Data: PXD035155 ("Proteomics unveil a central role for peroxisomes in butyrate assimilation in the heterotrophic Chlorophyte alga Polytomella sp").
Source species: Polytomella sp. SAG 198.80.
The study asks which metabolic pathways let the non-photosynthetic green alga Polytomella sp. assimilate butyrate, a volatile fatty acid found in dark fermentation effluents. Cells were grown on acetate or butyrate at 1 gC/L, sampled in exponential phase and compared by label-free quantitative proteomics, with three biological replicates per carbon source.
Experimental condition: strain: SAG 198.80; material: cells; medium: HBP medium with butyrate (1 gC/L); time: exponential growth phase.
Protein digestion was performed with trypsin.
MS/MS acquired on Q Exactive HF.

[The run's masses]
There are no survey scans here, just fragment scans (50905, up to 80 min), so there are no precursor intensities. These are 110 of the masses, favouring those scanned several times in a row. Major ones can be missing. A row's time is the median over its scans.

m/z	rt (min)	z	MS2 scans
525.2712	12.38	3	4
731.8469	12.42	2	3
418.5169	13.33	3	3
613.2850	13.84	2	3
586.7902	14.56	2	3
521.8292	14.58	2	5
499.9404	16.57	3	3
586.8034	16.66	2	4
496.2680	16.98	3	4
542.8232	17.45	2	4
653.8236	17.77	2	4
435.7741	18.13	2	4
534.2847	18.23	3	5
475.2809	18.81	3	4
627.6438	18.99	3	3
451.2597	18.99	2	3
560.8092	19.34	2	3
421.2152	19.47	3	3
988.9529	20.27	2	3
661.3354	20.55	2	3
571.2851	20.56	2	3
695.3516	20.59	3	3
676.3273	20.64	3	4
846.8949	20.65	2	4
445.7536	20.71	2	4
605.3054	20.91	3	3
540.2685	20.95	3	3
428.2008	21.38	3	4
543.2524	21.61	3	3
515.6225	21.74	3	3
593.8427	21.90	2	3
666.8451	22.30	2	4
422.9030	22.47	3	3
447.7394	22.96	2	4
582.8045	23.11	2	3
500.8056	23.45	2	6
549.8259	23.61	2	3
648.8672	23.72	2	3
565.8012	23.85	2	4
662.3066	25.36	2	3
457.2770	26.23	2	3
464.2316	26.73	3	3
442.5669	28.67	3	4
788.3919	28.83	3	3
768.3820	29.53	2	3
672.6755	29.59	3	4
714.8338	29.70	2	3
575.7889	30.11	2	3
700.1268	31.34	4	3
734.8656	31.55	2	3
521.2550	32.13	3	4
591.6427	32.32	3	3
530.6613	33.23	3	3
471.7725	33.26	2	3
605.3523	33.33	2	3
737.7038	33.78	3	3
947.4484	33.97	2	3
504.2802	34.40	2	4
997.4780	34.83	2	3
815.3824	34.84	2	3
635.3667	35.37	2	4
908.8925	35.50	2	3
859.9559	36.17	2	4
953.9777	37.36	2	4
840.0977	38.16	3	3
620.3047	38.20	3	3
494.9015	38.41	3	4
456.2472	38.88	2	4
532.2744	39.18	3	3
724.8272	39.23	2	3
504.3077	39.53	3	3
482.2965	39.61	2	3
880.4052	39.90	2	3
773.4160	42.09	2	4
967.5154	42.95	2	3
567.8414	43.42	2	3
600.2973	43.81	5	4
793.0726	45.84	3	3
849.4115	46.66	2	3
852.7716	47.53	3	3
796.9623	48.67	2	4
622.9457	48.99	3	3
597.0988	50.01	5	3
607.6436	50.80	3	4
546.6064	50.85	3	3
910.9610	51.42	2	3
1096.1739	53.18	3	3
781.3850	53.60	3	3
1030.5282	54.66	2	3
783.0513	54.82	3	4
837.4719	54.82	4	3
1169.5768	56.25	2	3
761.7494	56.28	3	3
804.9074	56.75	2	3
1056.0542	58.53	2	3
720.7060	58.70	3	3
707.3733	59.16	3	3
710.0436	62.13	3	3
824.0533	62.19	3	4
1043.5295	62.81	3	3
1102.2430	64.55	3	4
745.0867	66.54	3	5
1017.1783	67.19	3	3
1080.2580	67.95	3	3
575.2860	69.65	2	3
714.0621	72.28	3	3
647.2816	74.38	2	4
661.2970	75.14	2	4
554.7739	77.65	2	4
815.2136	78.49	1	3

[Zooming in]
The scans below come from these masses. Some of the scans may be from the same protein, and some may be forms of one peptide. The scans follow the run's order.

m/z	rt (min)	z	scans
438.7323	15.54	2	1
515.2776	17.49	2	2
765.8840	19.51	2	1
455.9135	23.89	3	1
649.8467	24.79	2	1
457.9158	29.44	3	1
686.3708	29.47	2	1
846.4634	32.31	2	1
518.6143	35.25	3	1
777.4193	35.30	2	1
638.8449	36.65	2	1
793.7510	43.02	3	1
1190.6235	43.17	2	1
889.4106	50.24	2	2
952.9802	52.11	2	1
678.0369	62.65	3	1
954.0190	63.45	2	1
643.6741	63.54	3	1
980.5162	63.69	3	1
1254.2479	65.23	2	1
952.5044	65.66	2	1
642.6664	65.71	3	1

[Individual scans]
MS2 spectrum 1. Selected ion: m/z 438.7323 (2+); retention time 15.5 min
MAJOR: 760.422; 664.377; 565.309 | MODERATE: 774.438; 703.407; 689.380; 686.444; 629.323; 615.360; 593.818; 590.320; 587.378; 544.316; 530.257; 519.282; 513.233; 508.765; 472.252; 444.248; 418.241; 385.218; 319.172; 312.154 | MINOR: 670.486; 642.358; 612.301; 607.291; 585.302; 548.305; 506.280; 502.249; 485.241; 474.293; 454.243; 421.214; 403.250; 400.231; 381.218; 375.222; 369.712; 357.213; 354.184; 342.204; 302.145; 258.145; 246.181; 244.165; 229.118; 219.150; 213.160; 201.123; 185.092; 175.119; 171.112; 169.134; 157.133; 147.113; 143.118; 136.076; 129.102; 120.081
Assignment: DPVFVSGR (99%)
Interpreted peaks:
120.081 → Imm-F
175.119 → y(1)+
185.092 → a(2)+
302.145 → y(3)-NH3+
312.154 → b(3)+
319.172 → y(3)+
381.218 → y(7)++
400.231 → y(4)-H2O+
418.241 → y(4)+
565.309 → y(5)+
664.377 → y(6)+

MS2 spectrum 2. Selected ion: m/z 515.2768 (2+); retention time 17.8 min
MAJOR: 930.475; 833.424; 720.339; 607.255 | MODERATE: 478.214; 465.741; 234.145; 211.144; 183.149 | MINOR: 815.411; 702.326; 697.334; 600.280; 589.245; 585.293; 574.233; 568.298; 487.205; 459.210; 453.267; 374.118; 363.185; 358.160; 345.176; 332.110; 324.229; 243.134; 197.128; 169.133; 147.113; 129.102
Assignment: VPLLEDESK (99%)
Interpreted peaks:
129.102 → y(1)-H2O+
147.113 → y(1)+
169.133 → a(2)+
183.149 → internal PL-CO
197.128 → b(2)+
211.144 → internal PL
234.145 → y(2)+
243.134 → internal LE
324.229 → internal PLL
332.110 → internal DES
345.176 → y(3)-H2O+
358.160 → internal LED
363.185 → y(3)+
374.118 → internal EDE
453.267 → internal PLLE
465.741 → y(8)++
478.214 → y(4)+
487.205 → internal LEDE
568.298 → internal PLLED
589.245 → y(5)-H2O+
607.255 → y(5)+
697.334 → internal PLLEDE
702.326 → y(6)-H2O+
720.339 → y(6)+
815.411 → y(7)-H2O+
833.424 → y(7)+
930.475 → y(8)+

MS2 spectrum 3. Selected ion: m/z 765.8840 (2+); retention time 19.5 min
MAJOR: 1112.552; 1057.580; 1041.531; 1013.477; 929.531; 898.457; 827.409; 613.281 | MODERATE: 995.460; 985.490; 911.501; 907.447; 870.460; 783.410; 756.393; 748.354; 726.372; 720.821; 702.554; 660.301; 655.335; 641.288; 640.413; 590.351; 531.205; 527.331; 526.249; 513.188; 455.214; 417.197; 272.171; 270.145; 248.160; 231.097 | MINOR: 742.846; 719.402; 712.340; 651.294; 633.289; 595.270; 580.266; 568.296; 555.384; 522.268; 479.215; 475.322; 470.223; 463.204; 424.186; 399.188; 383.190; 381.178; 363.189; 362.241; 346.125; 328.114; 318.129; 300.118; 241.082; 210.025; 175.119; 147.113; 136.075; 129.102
Assignment: [+42.0106]-SESQGAPLEDLSKK (99%)
Interpreted peaks:
129.102 → y(1)-H2O+
147.113 → y(1)+
231.097 → a(2)+
241.082 → b(2)-H2O+
318.129 → a(3)+
328.114 → b(3)-H2O+
346.125 → b(3)+
362.241 → y(3)+
455.214 → internal PLED
475.322 → y(4)+
513.188 → b(5)-H2O+
531.205 → b(5)+
568.296 → internal PLEDL
590.351 → y(5)+
719.402 → y(6)+
929.531 → y(8)+
1057.580 → y(10)+

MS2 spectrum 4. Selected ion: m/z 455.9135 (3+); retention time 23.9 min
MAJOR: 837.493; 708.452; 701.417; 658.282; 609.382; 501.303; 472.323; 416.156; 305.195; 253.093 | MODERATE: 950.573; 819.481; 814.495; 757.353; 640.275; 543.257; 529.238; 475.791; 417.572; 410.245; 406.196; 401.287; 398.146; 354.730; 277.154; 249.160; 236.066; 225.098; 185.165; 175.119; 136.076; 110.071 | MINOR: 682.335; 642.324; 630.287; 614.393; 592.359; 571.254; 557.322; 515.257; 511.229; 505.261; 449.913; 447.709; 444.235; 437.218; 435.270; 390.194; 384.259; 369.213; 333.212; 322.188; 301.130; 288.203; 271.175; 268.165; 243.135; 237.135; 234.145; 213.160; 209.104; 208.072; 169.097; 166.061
Assignment: DHYLEVHALLR (99%)
Interpreted peaks:
110.071 → Imm-H
136.076 → Imm-Y
175.119 → y(1)+
209.104 → internal HA
225.098 → a(2)+
237.135 → internal VH
243.135 → internal LE
249.160 → internal YL-CO
253.093 → b(2)+
271.175 → y(2)-NH3+
277.154 → internal YL
288.203 → y(2)+
301.130 → internal HY
305.195 → y(5)++
322.188 → internal HAL
354.730 → y(6)++
384.259 → y(3)-NH3+
398.146 → b(3)-H2O+
401.287 → y(3)+
406.196 → internal YLE
410.245 → y(7)-H2O++
416.156 → b(3)+
417.572 → y(10)+++
435.270 → internal HALL
447.709 → b(7)++
449.913 → precursor-H2O+++
472.323 → y(4)+
475.791 → y(8)++
511.229 → b(4)-H2O+
529.238 → b(4)+
543.257 → internal HYLE
557.322 → y(9)++
592.359 → y(5)-NH3+
609.382 → y(5)+
630.287 → a(5)+
640.275 → b(5)-H2O+
658.282 → b(5)+
708.452 → y(6)+
757.353 → b(6)+
819.481 → y(7)-H2O+
837.493 → y(7)+
950.573 → y(8)+

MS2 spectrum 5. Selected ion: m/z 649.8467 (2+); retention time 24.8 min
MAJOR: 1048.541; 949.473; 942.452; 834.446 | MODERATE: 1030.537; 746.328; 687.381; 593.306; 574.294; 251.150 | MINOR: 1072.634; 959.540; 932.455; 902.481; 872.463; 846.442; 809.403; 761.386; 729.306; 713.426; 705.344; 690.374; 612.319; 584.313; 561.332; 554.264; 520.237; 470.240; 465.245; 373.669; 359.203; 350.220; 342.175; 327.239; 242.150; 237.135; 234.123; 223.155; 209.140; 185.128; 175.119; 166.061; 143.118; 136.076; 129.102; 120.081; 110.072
Assignment: LHVDFLSQPSR (99%)
Interpreted peaks:
110.072 → Imm-H
120.081 → Imm-F
175.119 → y(1)+
209.140 → internal HV-CO
223.155 → a(2)+
237.135 → internal HV
251.150 → b(2)+
342.175 → y(3)-NH3+
350.220 → b(3)+
359.203 → y(3)+
465.245 → b(4)+
470.240 → y(4)-NH3+
574.294 → y(5)+
593.306 → y(10)++
612.319 → b(5)+
687.381 → y(6)+
834.446 → y(7)+
932.455 → y(8)-NH3+
949.473 → y(8)+
1030.537 → y(9)-H2O+
1048.541 → y(9)+

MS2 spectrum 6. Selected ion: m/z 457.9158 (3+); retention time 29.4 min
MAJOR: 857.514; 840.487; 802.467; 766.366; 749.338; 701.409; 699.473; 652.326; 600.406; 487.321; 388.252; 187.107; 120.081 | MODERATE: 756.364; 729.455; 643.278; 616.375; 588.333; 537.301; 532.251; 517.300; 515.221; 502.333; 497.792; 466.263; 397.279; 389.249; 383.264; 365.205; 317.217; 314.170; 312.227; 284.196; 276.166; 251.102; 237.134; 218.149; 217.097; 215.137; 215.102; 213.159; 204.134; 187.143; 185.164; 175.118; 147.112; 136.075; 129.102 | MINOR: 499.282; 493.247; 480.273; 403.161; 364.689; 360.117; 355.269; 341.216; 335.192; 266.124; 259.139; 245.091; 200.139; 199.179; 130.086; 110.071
Assignment: DYVHQLNLITR (98%)
Interpreted peaks:
110.071 → Imm-H
136.075 → Imm-Y
175.118 → y(1)+
251.102 → a(2)+
259.139 → y(2)-NH3+
276.166 → y(2)+
341.216 → internal LNL
389.249 → y(3)+
493.247 → internal HQLN
497.792 → y(8)++
502.333 → y(4)+
515.221 → b(4)+
616.375 → y(5)+
643.278 → b(5)+
729.455 → y(6)+
756.364 → b(6)+
840.487 → y(7)-NH3+
857.514 → y(7)+
Another precursor seems to contribute: DVVIVALGK (2+, m/z 457.29): y(1)+ 147.112, y(2)+ 204.134, b(2)+ 215.102, b(3)+ 314.170, y(3)+ 317.217, y(4)+ 388.252, y(5)+ 487.321, y(6)+ 600.406, y(7)+ 699.473

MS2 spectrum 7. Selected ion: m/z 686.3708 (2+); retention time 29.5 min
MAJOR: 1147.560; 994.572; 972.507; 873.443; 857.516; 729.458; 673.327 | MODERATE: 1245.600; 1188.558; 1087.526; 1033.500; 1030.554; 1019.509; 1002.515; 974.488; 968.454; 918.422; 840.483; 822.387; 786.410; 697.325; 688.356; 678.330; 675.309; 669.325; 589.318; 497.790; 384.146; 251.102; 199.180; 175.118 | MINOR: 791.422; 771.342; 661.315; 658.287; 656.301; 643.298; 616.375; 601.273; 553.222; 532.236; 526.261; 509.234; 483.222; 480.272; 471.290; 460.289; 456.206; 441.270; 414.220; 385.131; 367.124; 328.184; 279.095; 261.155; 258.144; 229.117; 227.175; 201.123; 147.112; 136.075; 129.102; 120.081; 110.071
The same neutral mass as scan 6, at another charge and at about the same time. The peaks in common include scan 6's y(1)+, y(5)+, y(6)+, y(7)+ and y(8)++.
Assignment: DYVHQLNLITR (99%)
Interpreted peaks:
110.071 → Imm-H
136.075 → Imm-Y
175.118 → y(1)+
251.102 → a(2)+
279.095 → b(2)+
497.790 → y(8)++
616.375 → y(5)+
729.458 → y(6)+
840.483 → y(7)-NH3+
857.516 → y(7)+
994.572 → y(8)+

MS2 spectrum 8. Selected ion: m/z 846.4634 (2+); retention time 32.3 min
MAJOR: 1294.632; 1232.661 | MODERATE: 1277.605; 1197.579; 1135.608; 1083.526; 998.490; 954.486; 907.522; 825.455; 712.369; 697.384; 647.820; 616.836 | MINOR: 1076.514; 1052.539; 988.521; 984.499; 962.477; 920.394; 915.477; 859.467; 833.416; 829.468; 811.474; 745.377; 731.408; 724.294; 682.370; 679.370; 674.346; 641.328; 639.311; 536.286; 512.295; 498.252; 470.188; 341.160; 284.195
Assignment: LGLIPNEEIAEHSLR as its M+1 isotope (99%)
Interpreted peaks:
284.195 → b(3)+
470.188 → internal PNEE
512.295 → y(4)+
639.311 → y(11)-NH3++
641.328 → y(5)+
647.820 → y(11)++
712.369 → y(6)+
825.455 → y(7)+
954.486 → y(8)+
1083.526 → y(9)+
1197.579 → y(10)+
1277.605 → y(11)-NH3+
1294.632 → y(11)+

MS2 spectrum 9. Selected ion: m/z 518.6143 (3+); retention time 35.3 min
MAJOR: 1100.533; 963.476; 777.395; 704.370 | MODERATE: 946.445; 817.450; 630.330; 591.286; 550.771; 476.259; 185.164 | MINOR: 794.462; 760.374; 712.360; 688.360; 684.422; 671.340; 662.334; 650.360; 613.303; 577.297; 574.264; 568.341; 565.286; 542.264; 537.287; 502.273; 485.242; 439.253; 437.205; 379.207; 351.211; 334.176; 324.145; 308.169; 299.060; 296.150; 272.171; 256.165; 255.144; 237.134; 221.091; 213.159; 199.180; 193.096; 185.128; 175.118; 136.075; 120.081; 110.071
Assignment: VLAAVHWFQNNVR (99%)
Interpreted peaks:
110.071 → Imm-H
120.081 → Imm-F
175.118 → y(1)+
185.128 → internal LA
185.164 → a(2)+
213.159 → b(2)+
237.134 → internal VH
256.165 → internal LAA
296.150 → internal HW-CO
308.169 → internal AVH
324.145 → internal HW
379.207 → internal AAVH
485.242 → y(4)-NH3+
502.273 → y(4)+
550.771 → y(8)++
613.303 → y(5)-NH3+
630.330 → y(5)+
671.340 → y(11)++
760.374 → y(6)-NH3+
777.395 → y(6)+
946.445 → y(7)-NH3+
963.476 → y(7)+
1100.533 → y(8)+

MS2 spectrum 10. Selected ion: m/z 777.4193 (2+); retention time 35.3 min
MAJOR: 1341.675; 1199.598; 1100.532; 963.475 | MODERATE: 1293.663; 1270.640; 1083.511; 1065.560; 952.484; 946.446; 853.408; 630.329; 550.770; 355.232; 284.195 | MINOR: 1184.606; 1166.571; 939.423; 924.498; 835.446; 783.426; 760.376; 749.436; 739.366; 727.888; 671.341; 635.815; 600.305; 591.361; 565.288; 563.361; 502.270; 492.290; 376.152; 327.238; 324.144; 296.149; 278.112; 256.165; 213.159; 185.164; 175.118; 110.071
Same neutral mass as scan 9, in a different charge state and at about the same time. The peaks in common include that scan's b(2)+, y(1)+, y(4)+, y(5)+, y(7)+, y(8)+, y(8)++ and y(11)++.
Assignment: VLAAVHWFQNNVR (99%)
Interpreted peaks:
110.071 → Imm-H
175.118 → y(1)+
185.164 → a(2)+
213.159 → b(2)+
256.165 → internal LAA
284.195 → b(3)+
296.149 → internal HW-CO
324.144 → internal HW
327.238 → a(4)+
355.232 → b(4)+
502.270 → y(4)+
550.770 → y(8)++
563.361 → a(6)+
591.361 → b(6)+
600.305 → y(9)++
630.329 → y(5)+
671.341 → y(11)++
727.888 → y(12)++
760.376 → y(6)-NH3+
924.498 → b(8)+
946.446 → y(7)-NH3+
963.475 → y(7)+
1083.511 → y(8)-NH3+
1100.532 → y(8)+
1199.598 → y(9)+
1270.640 → y(10)+
1341.675 → y(11)+

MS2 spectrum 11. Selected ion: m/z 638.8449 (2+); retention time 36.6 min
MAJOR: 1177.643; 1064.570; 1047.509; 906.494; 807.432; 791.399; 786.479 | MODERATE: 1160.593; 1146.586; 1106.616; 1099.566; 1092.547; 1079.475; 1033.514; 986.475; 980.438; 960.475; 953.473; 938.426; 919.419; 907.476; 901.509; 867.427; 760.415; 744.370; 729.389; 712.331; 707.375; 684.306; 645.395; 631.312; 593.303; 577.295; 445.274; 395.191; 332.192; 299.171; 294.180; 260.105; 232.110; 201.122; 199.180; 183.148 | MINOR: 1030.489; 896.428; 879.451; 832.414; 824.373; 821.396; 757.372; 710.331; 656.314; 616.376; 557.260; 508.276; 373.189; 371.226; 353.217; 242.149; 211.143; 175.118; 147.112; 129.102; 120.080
Assignment: IANAFDSLINAK (90%)
Interpreted peaks:
120.080 → Imm-F
129.102 → y(1)-H2O+
147.112 → y(1)+
201.122 → y(2)-NH3+
299.171 → b(3)+
332.192 → y(3)+
445.274 → y(4)+
645.395 → y(6)+
760.415 → y(7)+
832.414 → b(8)+
907.476 → y(8)+
1092.547 → y(10)+
1146.586 → y(11)-NH3+

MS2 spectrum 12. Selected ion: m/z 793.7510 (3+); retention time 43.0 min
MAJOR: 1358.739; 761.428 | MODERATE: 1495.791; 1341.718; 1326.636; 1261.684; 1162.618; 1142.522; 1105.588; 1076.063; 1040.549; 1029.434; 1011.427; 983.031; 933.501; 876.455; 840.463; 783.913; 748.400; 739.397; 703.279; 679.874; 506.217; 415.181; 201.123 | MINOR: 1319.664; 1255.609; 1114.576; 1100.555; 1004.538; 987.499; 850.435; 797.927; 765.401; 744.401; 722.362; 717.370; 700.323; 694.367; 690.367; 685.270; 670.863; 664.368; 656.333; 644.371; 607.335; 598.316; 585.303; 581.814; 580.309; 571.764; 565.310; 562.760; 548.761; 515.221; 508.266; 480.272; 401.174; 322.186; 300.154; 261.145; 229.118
Assignment: DLADVWLAHPVGTKDPVFVSGR (99%)
Interpreted peaks:
201.123 → a(2)+
229.118 → b(2)+
300.154 → b(3)+
322.186 → internal LAH
415.181 → b(4)+
508.266 → internal WLAH
565.310 → y(5)+
581.814 → y(11)++
598.316 → internal PVGTKD
664.368 → y(6)+
670.863 → y(13)-H2O++
679.874 → y(13)++
700.323 → b(6)+
739.397 → y(14)-H2O++
744.401 → y(7)-NH3+
748.400 → y(14)++
761.428 → y(7)+
783.913 → y(15)++
840.463 → y(16)++
876.455 → y(8)+
933.501 → y(17)++
983.031 → y(18)++
1004.538 → y(9)+
1040.549 → y(19)++
1076.063 → y(20)++
1100.555 → b(10)-H2O+
1105.588 → y(10)+
1162.618 → y(11)+
1261.684 → y(12)+
1341.718 → y(13)-NH3+
1358.739 → y(13)+
1495.791 → y(14)+

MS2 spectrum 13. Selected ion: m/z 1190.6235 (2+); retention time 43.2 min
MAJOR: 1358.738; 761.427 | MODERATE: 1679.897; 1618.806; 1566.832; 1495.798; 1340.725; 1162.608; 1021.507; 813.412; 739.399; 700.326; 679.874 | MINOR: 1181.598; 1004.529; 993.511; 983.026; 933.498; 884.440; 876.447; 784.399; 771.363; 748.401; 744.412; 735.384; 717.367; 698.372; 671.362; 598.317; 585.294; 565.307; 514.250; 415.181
Assignment: DLADVWLAHPVGTKDPVFVSGR as its M+1 isotope (90%)
Interpreted peaks:
415.181 → b(4)+
514.250 → b(5)+
565.307 → y(5)+
598.317 → internal PVGTKD
671.362 → y(13)-NH3++
679.874 → y(13)++
700.326 → b(6)+
739.399 → y(14)-H2O++
748.401 → y(14)++
761.427 → y(7)+
813.412 → b(7)+
876.447 → y(8)+
884.440 → b(8)+
933.498 → y(17)++
983.026 → y(18)++
993.511 → a(9)+
1021.507 → b(9)+
1162.608 → y(11)+
1181.598 → precursor-NH3++
1340.725 → y(13)-H2O+
1358.738 → y(13)+
1495.798 → y(14)+
1566.832 → y(15)+
1618.806 → b(15)+
1679.897 → y(16)+

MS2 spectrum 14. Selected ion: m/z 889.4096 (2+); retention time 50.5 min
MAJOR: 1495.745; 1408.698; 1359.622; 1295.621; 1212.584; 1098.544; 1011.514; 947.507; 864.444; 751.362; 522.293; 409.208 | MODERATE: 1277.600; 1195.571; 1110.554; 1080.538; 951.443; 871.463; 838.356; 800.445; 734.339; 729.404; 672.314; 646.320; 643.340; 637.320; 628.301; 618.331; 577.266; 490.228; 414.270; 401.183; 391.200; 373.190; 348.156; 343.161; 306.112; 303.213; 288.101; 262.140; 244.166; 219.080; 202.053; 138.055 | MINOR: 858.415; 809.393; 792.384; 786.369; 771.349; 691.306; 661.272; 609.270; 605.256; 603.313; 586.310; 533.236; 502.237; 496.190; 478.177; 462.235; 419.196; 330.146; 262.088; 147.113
Assignment: no peptide assigned

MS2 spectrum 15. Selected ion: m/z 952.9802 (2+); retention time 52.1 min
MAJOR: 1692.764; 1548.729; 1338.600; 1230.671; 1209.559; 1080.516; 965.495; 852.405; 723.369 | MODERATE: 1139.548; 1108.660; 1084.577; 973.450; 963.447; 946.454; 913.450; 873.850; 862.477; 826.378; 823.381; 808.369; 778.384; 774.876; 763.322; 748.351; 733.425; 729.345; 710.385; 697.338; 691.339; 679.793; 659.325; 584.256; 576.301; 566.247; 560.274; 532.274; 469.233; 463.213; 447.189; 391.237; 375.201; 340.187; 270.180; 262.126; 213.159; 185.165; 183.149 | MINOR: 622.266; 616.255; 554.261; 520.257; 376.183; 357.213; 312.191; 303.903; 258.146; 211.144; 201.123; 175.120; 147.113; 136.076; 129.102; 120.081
Assignment: VIGSPLEEDLEFISNDK (99%)
Interpreted peaks:
120.081 → Imm-F
129.102 → y(1)-H2O+
147.113 → y(1)+
183.149 → internal PL-CO
185.165 → a(2)+
201.123 → internal IS
211.144 → internal PL
213.159 → b(2)+
258.146 → internal IGS
270.180 → b(3)+
340.187 → internal PLE
357.213 → b(4)+
376.183 → y(3)+
463.213 → y(4)+
576.301 → y(5)+
584.256 → internal PLEED
697.338 → internal PLEEDL
723.369 → y(6)+
774.876 → y(13)++
852.405 → y(7)+
965.495 → y(8)+
1080.516 → y(9)+
1209.559 → y(10)+
1338.600 → y(11)+
1548.729 → y(13)+

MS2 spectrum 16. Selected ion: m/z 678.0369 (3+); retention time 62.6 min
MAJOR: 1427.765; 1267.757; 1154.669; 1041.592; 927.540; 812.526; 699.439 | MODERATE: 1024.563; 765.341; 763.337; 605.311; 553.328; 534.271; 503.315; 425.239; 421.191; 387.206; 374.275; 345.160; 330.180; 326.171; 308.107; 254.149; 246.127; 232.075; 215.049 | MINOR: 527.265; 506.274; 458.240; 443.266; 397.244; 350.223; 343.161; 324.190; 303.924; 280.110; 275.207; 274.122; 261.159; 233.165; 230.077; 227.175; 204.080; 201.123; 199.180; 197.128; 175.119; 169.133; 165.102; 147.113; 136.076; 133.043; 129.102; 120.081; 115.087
Assignment: AC[+57.0215]LLFC[+57.0215]LLNDLPVEVKK (99%)
Interpreted peaks:
120.081 → Imm-F
129.102 → y(1)-H2O+
133.043 → Imm-C(cam)
147.113 → y(1)+
169.133 → internal PV-CO
197.128 → internal PV
199.180 → internal LL-CO
204.080 → a(2)+
227.175 → internal LL
230.077 → internal ND
232.075 → b(2)+
233.165 → internal LF-CO
246.127 → internal C[+57.0215]L-CO
261.159 → internal LF
274.122 → internal C[+57.0215]L
275.207 → y(2)+
280.110 → internal FC[+57.0215]-CO
308.107 → internal FC[+57.0215]
326.171 → internal DLP
343.161 → internal LND
345.160 → b(3)+
350.223 → y(6)++
374.275 → y(3)+
387.206 → internal C[+57.0215]LL
421.191 → internal LFC[+57.0215]
425.239 → internal DLPV
458.240 → b(4)+
503.315 → y(4)+
534.271 → internal C[+57.0215]LLF
605.311 → b(5)+
699.439 → y(6)+
765.341 → b(6)+
812.526 → y(7)+
927.540 → y(8)+
1024.563 → y(9)-NH3+
1041.592 → y(9)+
1154.669 → y(10)+
1267.757 → y(11)+

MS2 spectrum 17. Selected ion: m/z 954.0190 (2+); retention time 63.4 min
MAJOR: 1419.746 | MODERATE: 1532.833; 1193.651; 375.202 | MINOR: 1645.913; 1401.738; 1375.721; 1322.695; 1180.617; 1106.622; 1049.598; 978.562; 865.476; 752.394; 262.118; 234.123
Assignment: NFLLPESGAILTYLAER (99%)
Interpreted peaks:
234.123 → a(2)+
262.118 → b(2)+
375.202 → b(3)+
752.394 → y(6)+
865.476 → y(7)+
978.562 → y(8)+
1049.598 → y(9)+
1106.622 → y(10)+
1193.651 → y(11)+
1322.695 → y(12)+
1401.738 → b(13)-H2O+
1419.746 → b(13)+
1532.833 → b(14)+
1645.913 → y(15)+

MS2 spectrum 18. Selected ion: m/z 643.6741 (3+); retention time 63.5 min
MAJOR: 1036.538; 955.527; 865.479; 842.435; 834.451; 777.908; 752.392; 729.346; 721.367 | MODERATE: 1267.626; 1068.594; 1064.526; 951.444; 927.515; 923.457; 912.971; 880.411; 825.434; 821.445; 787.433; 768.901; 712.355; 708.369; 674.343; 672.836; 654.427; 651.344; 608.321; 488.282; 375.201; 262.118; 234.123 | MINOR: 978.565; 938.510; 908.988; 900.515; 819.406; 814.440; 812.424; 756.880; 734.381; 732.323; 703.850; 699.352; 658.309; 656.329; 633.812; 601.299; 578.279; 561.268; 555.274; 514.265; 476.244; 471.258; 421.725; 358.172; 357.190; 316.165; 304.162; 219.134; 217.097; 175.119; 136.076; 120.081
Compared with scan 17, this peptide measures about 21.98 Da heavier. The peaks in common include scan 17's b(2)+, b(3)+, y(6)+, y(7)+ and y(8)+.
Assignment: NFLLPESGAILTYLAER with a sodium ion in place of a proton (+21.982 Da) (unlocalised) (90%)
Interpreted peaks:
120.081 → Imm-F
136.076 → Imm-Y
175.119 → y(1)+
234.123 → a(2)+
262.118 → b(2)+
304.162 → y(2)+
357.190 → b(3)-H2O+
358.172 → b(3)-NH3+
375.201 → b(3)+
471.258 → b(4)-NH3+
488.282 → b(4)+
651.344 → y(5)+
672.836 → y(12)++
712.355 → y(13)-H2O++
721.367 → y(13)++
734.381 → y(6)-H2O+
752.392 → y(6)+
768.901 → y(14)-H2O++
777.908 → y(14)++
825.434 → y(15)-H2O++
834.451 → y(15)++
865.479 → y(7)+
880.411 → b(8)+
923.457 → a(9)+
951.444 → b(9)+
978.565 → y(8)+
1036.538 → a(10)+
1064.526 → b(10)+

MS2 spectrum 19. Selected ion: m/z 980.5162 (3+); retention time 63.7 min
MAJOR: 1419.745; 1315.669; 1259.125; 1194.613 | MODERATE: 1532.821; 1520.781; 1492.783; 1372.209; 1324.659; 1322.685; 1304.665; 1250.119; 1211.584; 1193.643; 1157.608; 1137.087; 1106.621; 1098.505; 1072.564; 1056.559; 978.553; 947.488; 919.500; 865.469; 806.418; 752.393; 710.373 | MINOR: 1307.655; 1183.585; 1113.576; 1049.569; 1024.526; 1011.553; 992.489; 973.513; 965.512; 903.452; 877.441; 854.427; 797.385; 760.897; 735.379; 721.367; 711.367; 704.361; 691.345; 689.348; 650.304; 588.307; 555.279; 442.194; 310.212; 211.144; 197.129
Assignment: unidentified

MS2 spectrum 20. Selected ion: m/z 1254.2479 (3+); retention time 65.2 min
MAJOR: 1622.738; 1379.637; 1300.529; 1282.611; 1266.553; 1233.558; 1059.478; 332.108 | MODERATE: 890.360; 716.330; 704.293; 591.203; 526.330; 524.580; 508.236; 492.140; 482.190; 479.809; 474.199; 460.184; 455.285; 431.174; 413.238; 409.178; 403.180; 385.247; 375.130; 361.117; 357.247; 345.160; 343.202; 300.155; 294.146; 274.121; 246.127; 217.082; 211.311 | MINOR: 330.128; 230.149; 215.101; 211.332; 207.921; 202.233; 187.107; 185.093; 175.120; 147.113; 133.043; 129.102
Assignment: TDDVC[+57.0215]IADLLIAC[+57.0215]ELEQLC[+57.0215]LLNYERDDVDM[+15.9949]K as its M+2 isotope (90%)
Interpreted peaks:
129.102 → y(1)-H2O+
133.043 → Imm-C(cam)
147.113 → y(1)+
217.082 → b(2)+
230.149 → y(2)-CH4SO+
294.146 → y(2)+
300.155 → internal IAD
330.128 → internal DDV
332.108 → b(3)+
345.160 → internal C[+57.0215]IA
361.117 → internal AC[+57.0215]E
375.130 → internal DVC[+57.0215]
403.180 → a(4)+
409.178 → y(3)+
413.238 → internal IADL
431.174 → b(4)+
455.285 → internal DLLI
460.184 → internal C[+57.0215]IAD
474.199 → internal IAC[+57.0215]E
508.236 → y(4)+
591.203 → b(5)+
704.293 → b(6)+
890.360 → b(8)+
1282.611 → b(12)-H2O+
1300.529 → y(10)+
1622.738 → y(13)-CH4SO+

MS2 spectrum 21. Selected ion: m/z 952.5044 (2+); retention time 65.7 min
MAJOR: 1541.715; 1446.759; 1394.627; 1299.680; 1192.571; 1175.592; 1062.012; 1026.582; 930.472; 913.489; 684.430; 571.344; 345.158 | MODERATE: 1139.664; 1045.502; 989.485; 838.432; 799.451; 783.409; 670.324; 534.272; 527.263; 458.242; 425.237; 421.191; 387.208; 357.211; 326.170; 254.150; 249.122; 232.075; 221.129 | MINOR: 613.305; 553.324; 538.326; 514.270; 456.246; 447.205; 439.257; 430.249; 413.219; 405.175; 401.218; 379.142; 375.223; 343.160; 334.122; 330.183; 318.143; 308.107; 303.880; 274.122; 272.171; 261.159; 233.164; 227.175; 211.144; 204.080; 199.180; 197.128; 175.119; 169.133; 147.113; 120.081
Compared with scan 16, this peptide measures about 128.09 Da lighter. The peaks in common include that scan's b(2)+, b(3)+, b(4)+ and y(1)+. Moved by the same mass: scan 16's y(4)+ to 375.223 (y(3)+ here), y(6)+ to 571.344 (y(5)+ here), y(7)+ to 684.430 (y(6)+ here), y(8)+ to 799.451 (y(7)+ here), y(9)+ to 913.489 (y(8)+ here).
Assignment: AC[+57.0215]LLFC[+57.0215]LLNDLPVEVK (99%)
Interpreted peaks:
120.081 → Imm-F
147.113 → y(1)+
169.133 → internal PV-CO
197.128 → internal PV
199.180 → internal LL-CO
204.080 → a(2)+
211.144 → internal LP
227.175 → internal LL
232.075 → b(2)+
233.164 → internal LF-CO
261.159 → internal LF
274.122 → internal C[+57.0215]L
308.107 → internal FC[+57.0215]
326.170 → internal DLP
343.160 → internal LND
345.158 → b(3)+
357.211 → y(3)-H2O+
375.223 → y(3)+
387.208 → internal C[+57.0215]LL
421.191 → internal LFC[+57.0215]
425.237 → internal DLPV
430.249 → a(4)+
439.257 → internal LPVE
456.246 → internal LLND
458.242 → b(4)+
534.272 → internal C[+57.0215]LLF
571.344 → y(5)+
684.430 → y(6)+
799.451 → y(7)+
913.489 → y(8)+
1026.582 → y(9)+
1139.664 → y(10)+
1446.759 → y(12)+

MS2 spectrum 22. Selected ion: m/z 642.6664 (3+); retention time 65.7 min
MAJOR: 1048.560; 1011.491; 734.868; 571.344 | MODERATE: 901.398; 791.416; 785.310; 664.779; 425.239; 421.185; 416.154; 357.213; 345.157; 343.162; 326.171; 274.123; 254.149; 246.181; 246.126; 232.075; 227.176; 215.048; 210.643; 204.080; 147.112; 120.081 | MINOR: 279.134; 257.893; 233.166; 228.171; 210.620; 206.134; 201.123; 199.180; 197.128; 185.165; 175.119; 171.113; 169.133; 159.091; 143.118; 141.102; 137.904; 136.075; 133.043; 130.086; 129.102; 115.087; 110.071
Assignment: AC[+57.0215]LLFC[+57.0215]LLNDLPVEVK, carrying a sodium ion in place of a proton (+21.982 Da) at an undetermined site (40%)
Interpreted peaks:
120.081 → Imm-F
129.102 → y(1)-H2O+
130.086 → y(1)-NH3+
133.043 → Imm-C(cam)
147.112 → y(1)+
169.133 → internal PV-CO
197.128 → internal PV
199.180 → internal LL-CO
204.080 → a(2)+
227.176 → internal LL
228.171 → y(2)-H2O+
232.075 → b(2)+
246.126 → internal C[+57.0215]L-CO
246.181 → y(2)+
274.123 → internal C[+57.0215]L
326.171 → internal PVE
345.157 → b(3)+
357.213 → y(3)-H2O+
425.239 → internal PVEV
571.344 → y(5)+
734.868 → y(12)++
791.416 → y(13)++
1048.560 → y(9)+

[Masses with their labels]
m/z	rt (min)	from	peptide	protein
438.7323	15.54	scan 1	DPVFVSGR	GST N-terminal domain-containing protein (A0A7S0VEM9)
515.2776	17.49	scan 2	VPLLEDESK	GST N-terminal domain-containing protein (A0A7S0VEM9)
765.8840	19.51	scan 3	[+42.0106]-SESQGAPLEDLSKK	Mitogen-activated protein kinase (A0A7S0VBZ4)
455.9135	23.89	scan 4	DHYLEVHALLR	GST N-terminal domain-containing protein (A0A7S0VEM9)
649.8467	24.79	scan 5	LHVDFLSQPSR	GST N-terminal domain-containing protein (A0A7S0VEM9)
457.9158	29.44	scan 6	DYVHQLNLITR	Mitogen-activated protein kinase (A0A7S0VBZ4)
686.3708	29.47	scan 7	DYVHQLNLITR	Mitogen-activated protein kinase (A0A7S0VBZ4)
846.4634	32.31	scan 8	LGLIPNEEIAEHSLR as its M+1 isotope	GST N-terminal domain-containing protein (A0A7S0VEM9)
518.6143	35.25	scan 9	VLAAVHWFQNNVR	GST N-terminal domain-containing protein (A0A7S0VEM9)
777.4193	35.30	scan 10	VLAAVHWFQNNVR	GST N-terminal domain-containing protein (A0A7S0VEM9)
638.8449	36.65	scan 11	IANAFDSLINAK	Mitogen-activated protein kinase (A0A7S0VBZ4)
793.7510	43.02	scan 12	DLADVWLAHPVGTKDPVFVSGR	GST N-terminal domain-containing protein (A0A7S0VEM9)
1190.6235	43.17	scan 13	DLADVWLAHPVGTKDPVFVSGR as its M+1 isotope	GST N-terminal domain-containing protein (A0A7S0VEM9)
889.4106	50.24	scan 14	not assigned	-
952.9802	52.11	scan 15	VIGSPLEEDLEFISNDK	Mitogen-activated protein kinase (A0A7S0VBZ4)
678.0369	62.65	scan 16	AC[+57.0215]LLFC[+57.0215]LLNDLPVEVKK	GST N-terminal domain-containing protein (A0A7S0VEM9)
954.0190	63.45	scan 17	NFLLPESGAILTYLAER	GST N-terminal domain-containing protein (A0A7S0VEM9)
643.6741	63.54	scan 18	NFLLPESGAILTYLAER with a sodium ion in place of a proton (+21.982 Da) (unlocalised)	GST N-terminal domain-containing protein (A0A7S0VEM9)
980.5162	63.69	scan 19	not assigned	-
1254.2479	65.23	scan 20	TDDVC[+57.0215]IADLLIAC[+57.0215]ELEQLC[+57.0215]LLNYERDDVDM[+15.9949]K as its M+2 isotope	GST N-terminal domain-containing protein (A0A7S0VEM9)
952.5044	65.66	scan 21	AC[+57.0215]LLFC[+57.0215]LLNDLPVEVK	GST N-terminal domain-containing protein (A0A7S0VEM9)
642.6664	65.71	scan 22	AC[+57.0215]LLFC[+57.0215]LLNDLPVEVK with a sodium ion in place of a proton (+21.982 Da) (unlocalised) (only a guess)	GST N-terminal domain-containing protein (A0A7S0VEM9), if the peptide is right

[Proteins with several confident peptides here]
- Scans 1, 2, 4, 5, 8, 9, 10, 12, 13, 16, 17, 18, 20 and 21: 11 peptides of GST N-terminal domain-containing protein (PPAR00522_LOCUS17437, A0A7S0VEM9, Polytomella parva). These scans cover residues 5-32, 54-79, 97-109, 125-139, 147-199 and 250-260 of its 282 residues. Scan 22 may belong here too.
- Scans 3, 6, 7, 11 and 15: 4 peptides of Mitogen-activated protein kinase (PPAR00522_LOCUS16205, A0A7S0VBZ4, Polytomella parva). These scans cover residues 2-15, 75-86 and 253-280 of its 632 residues.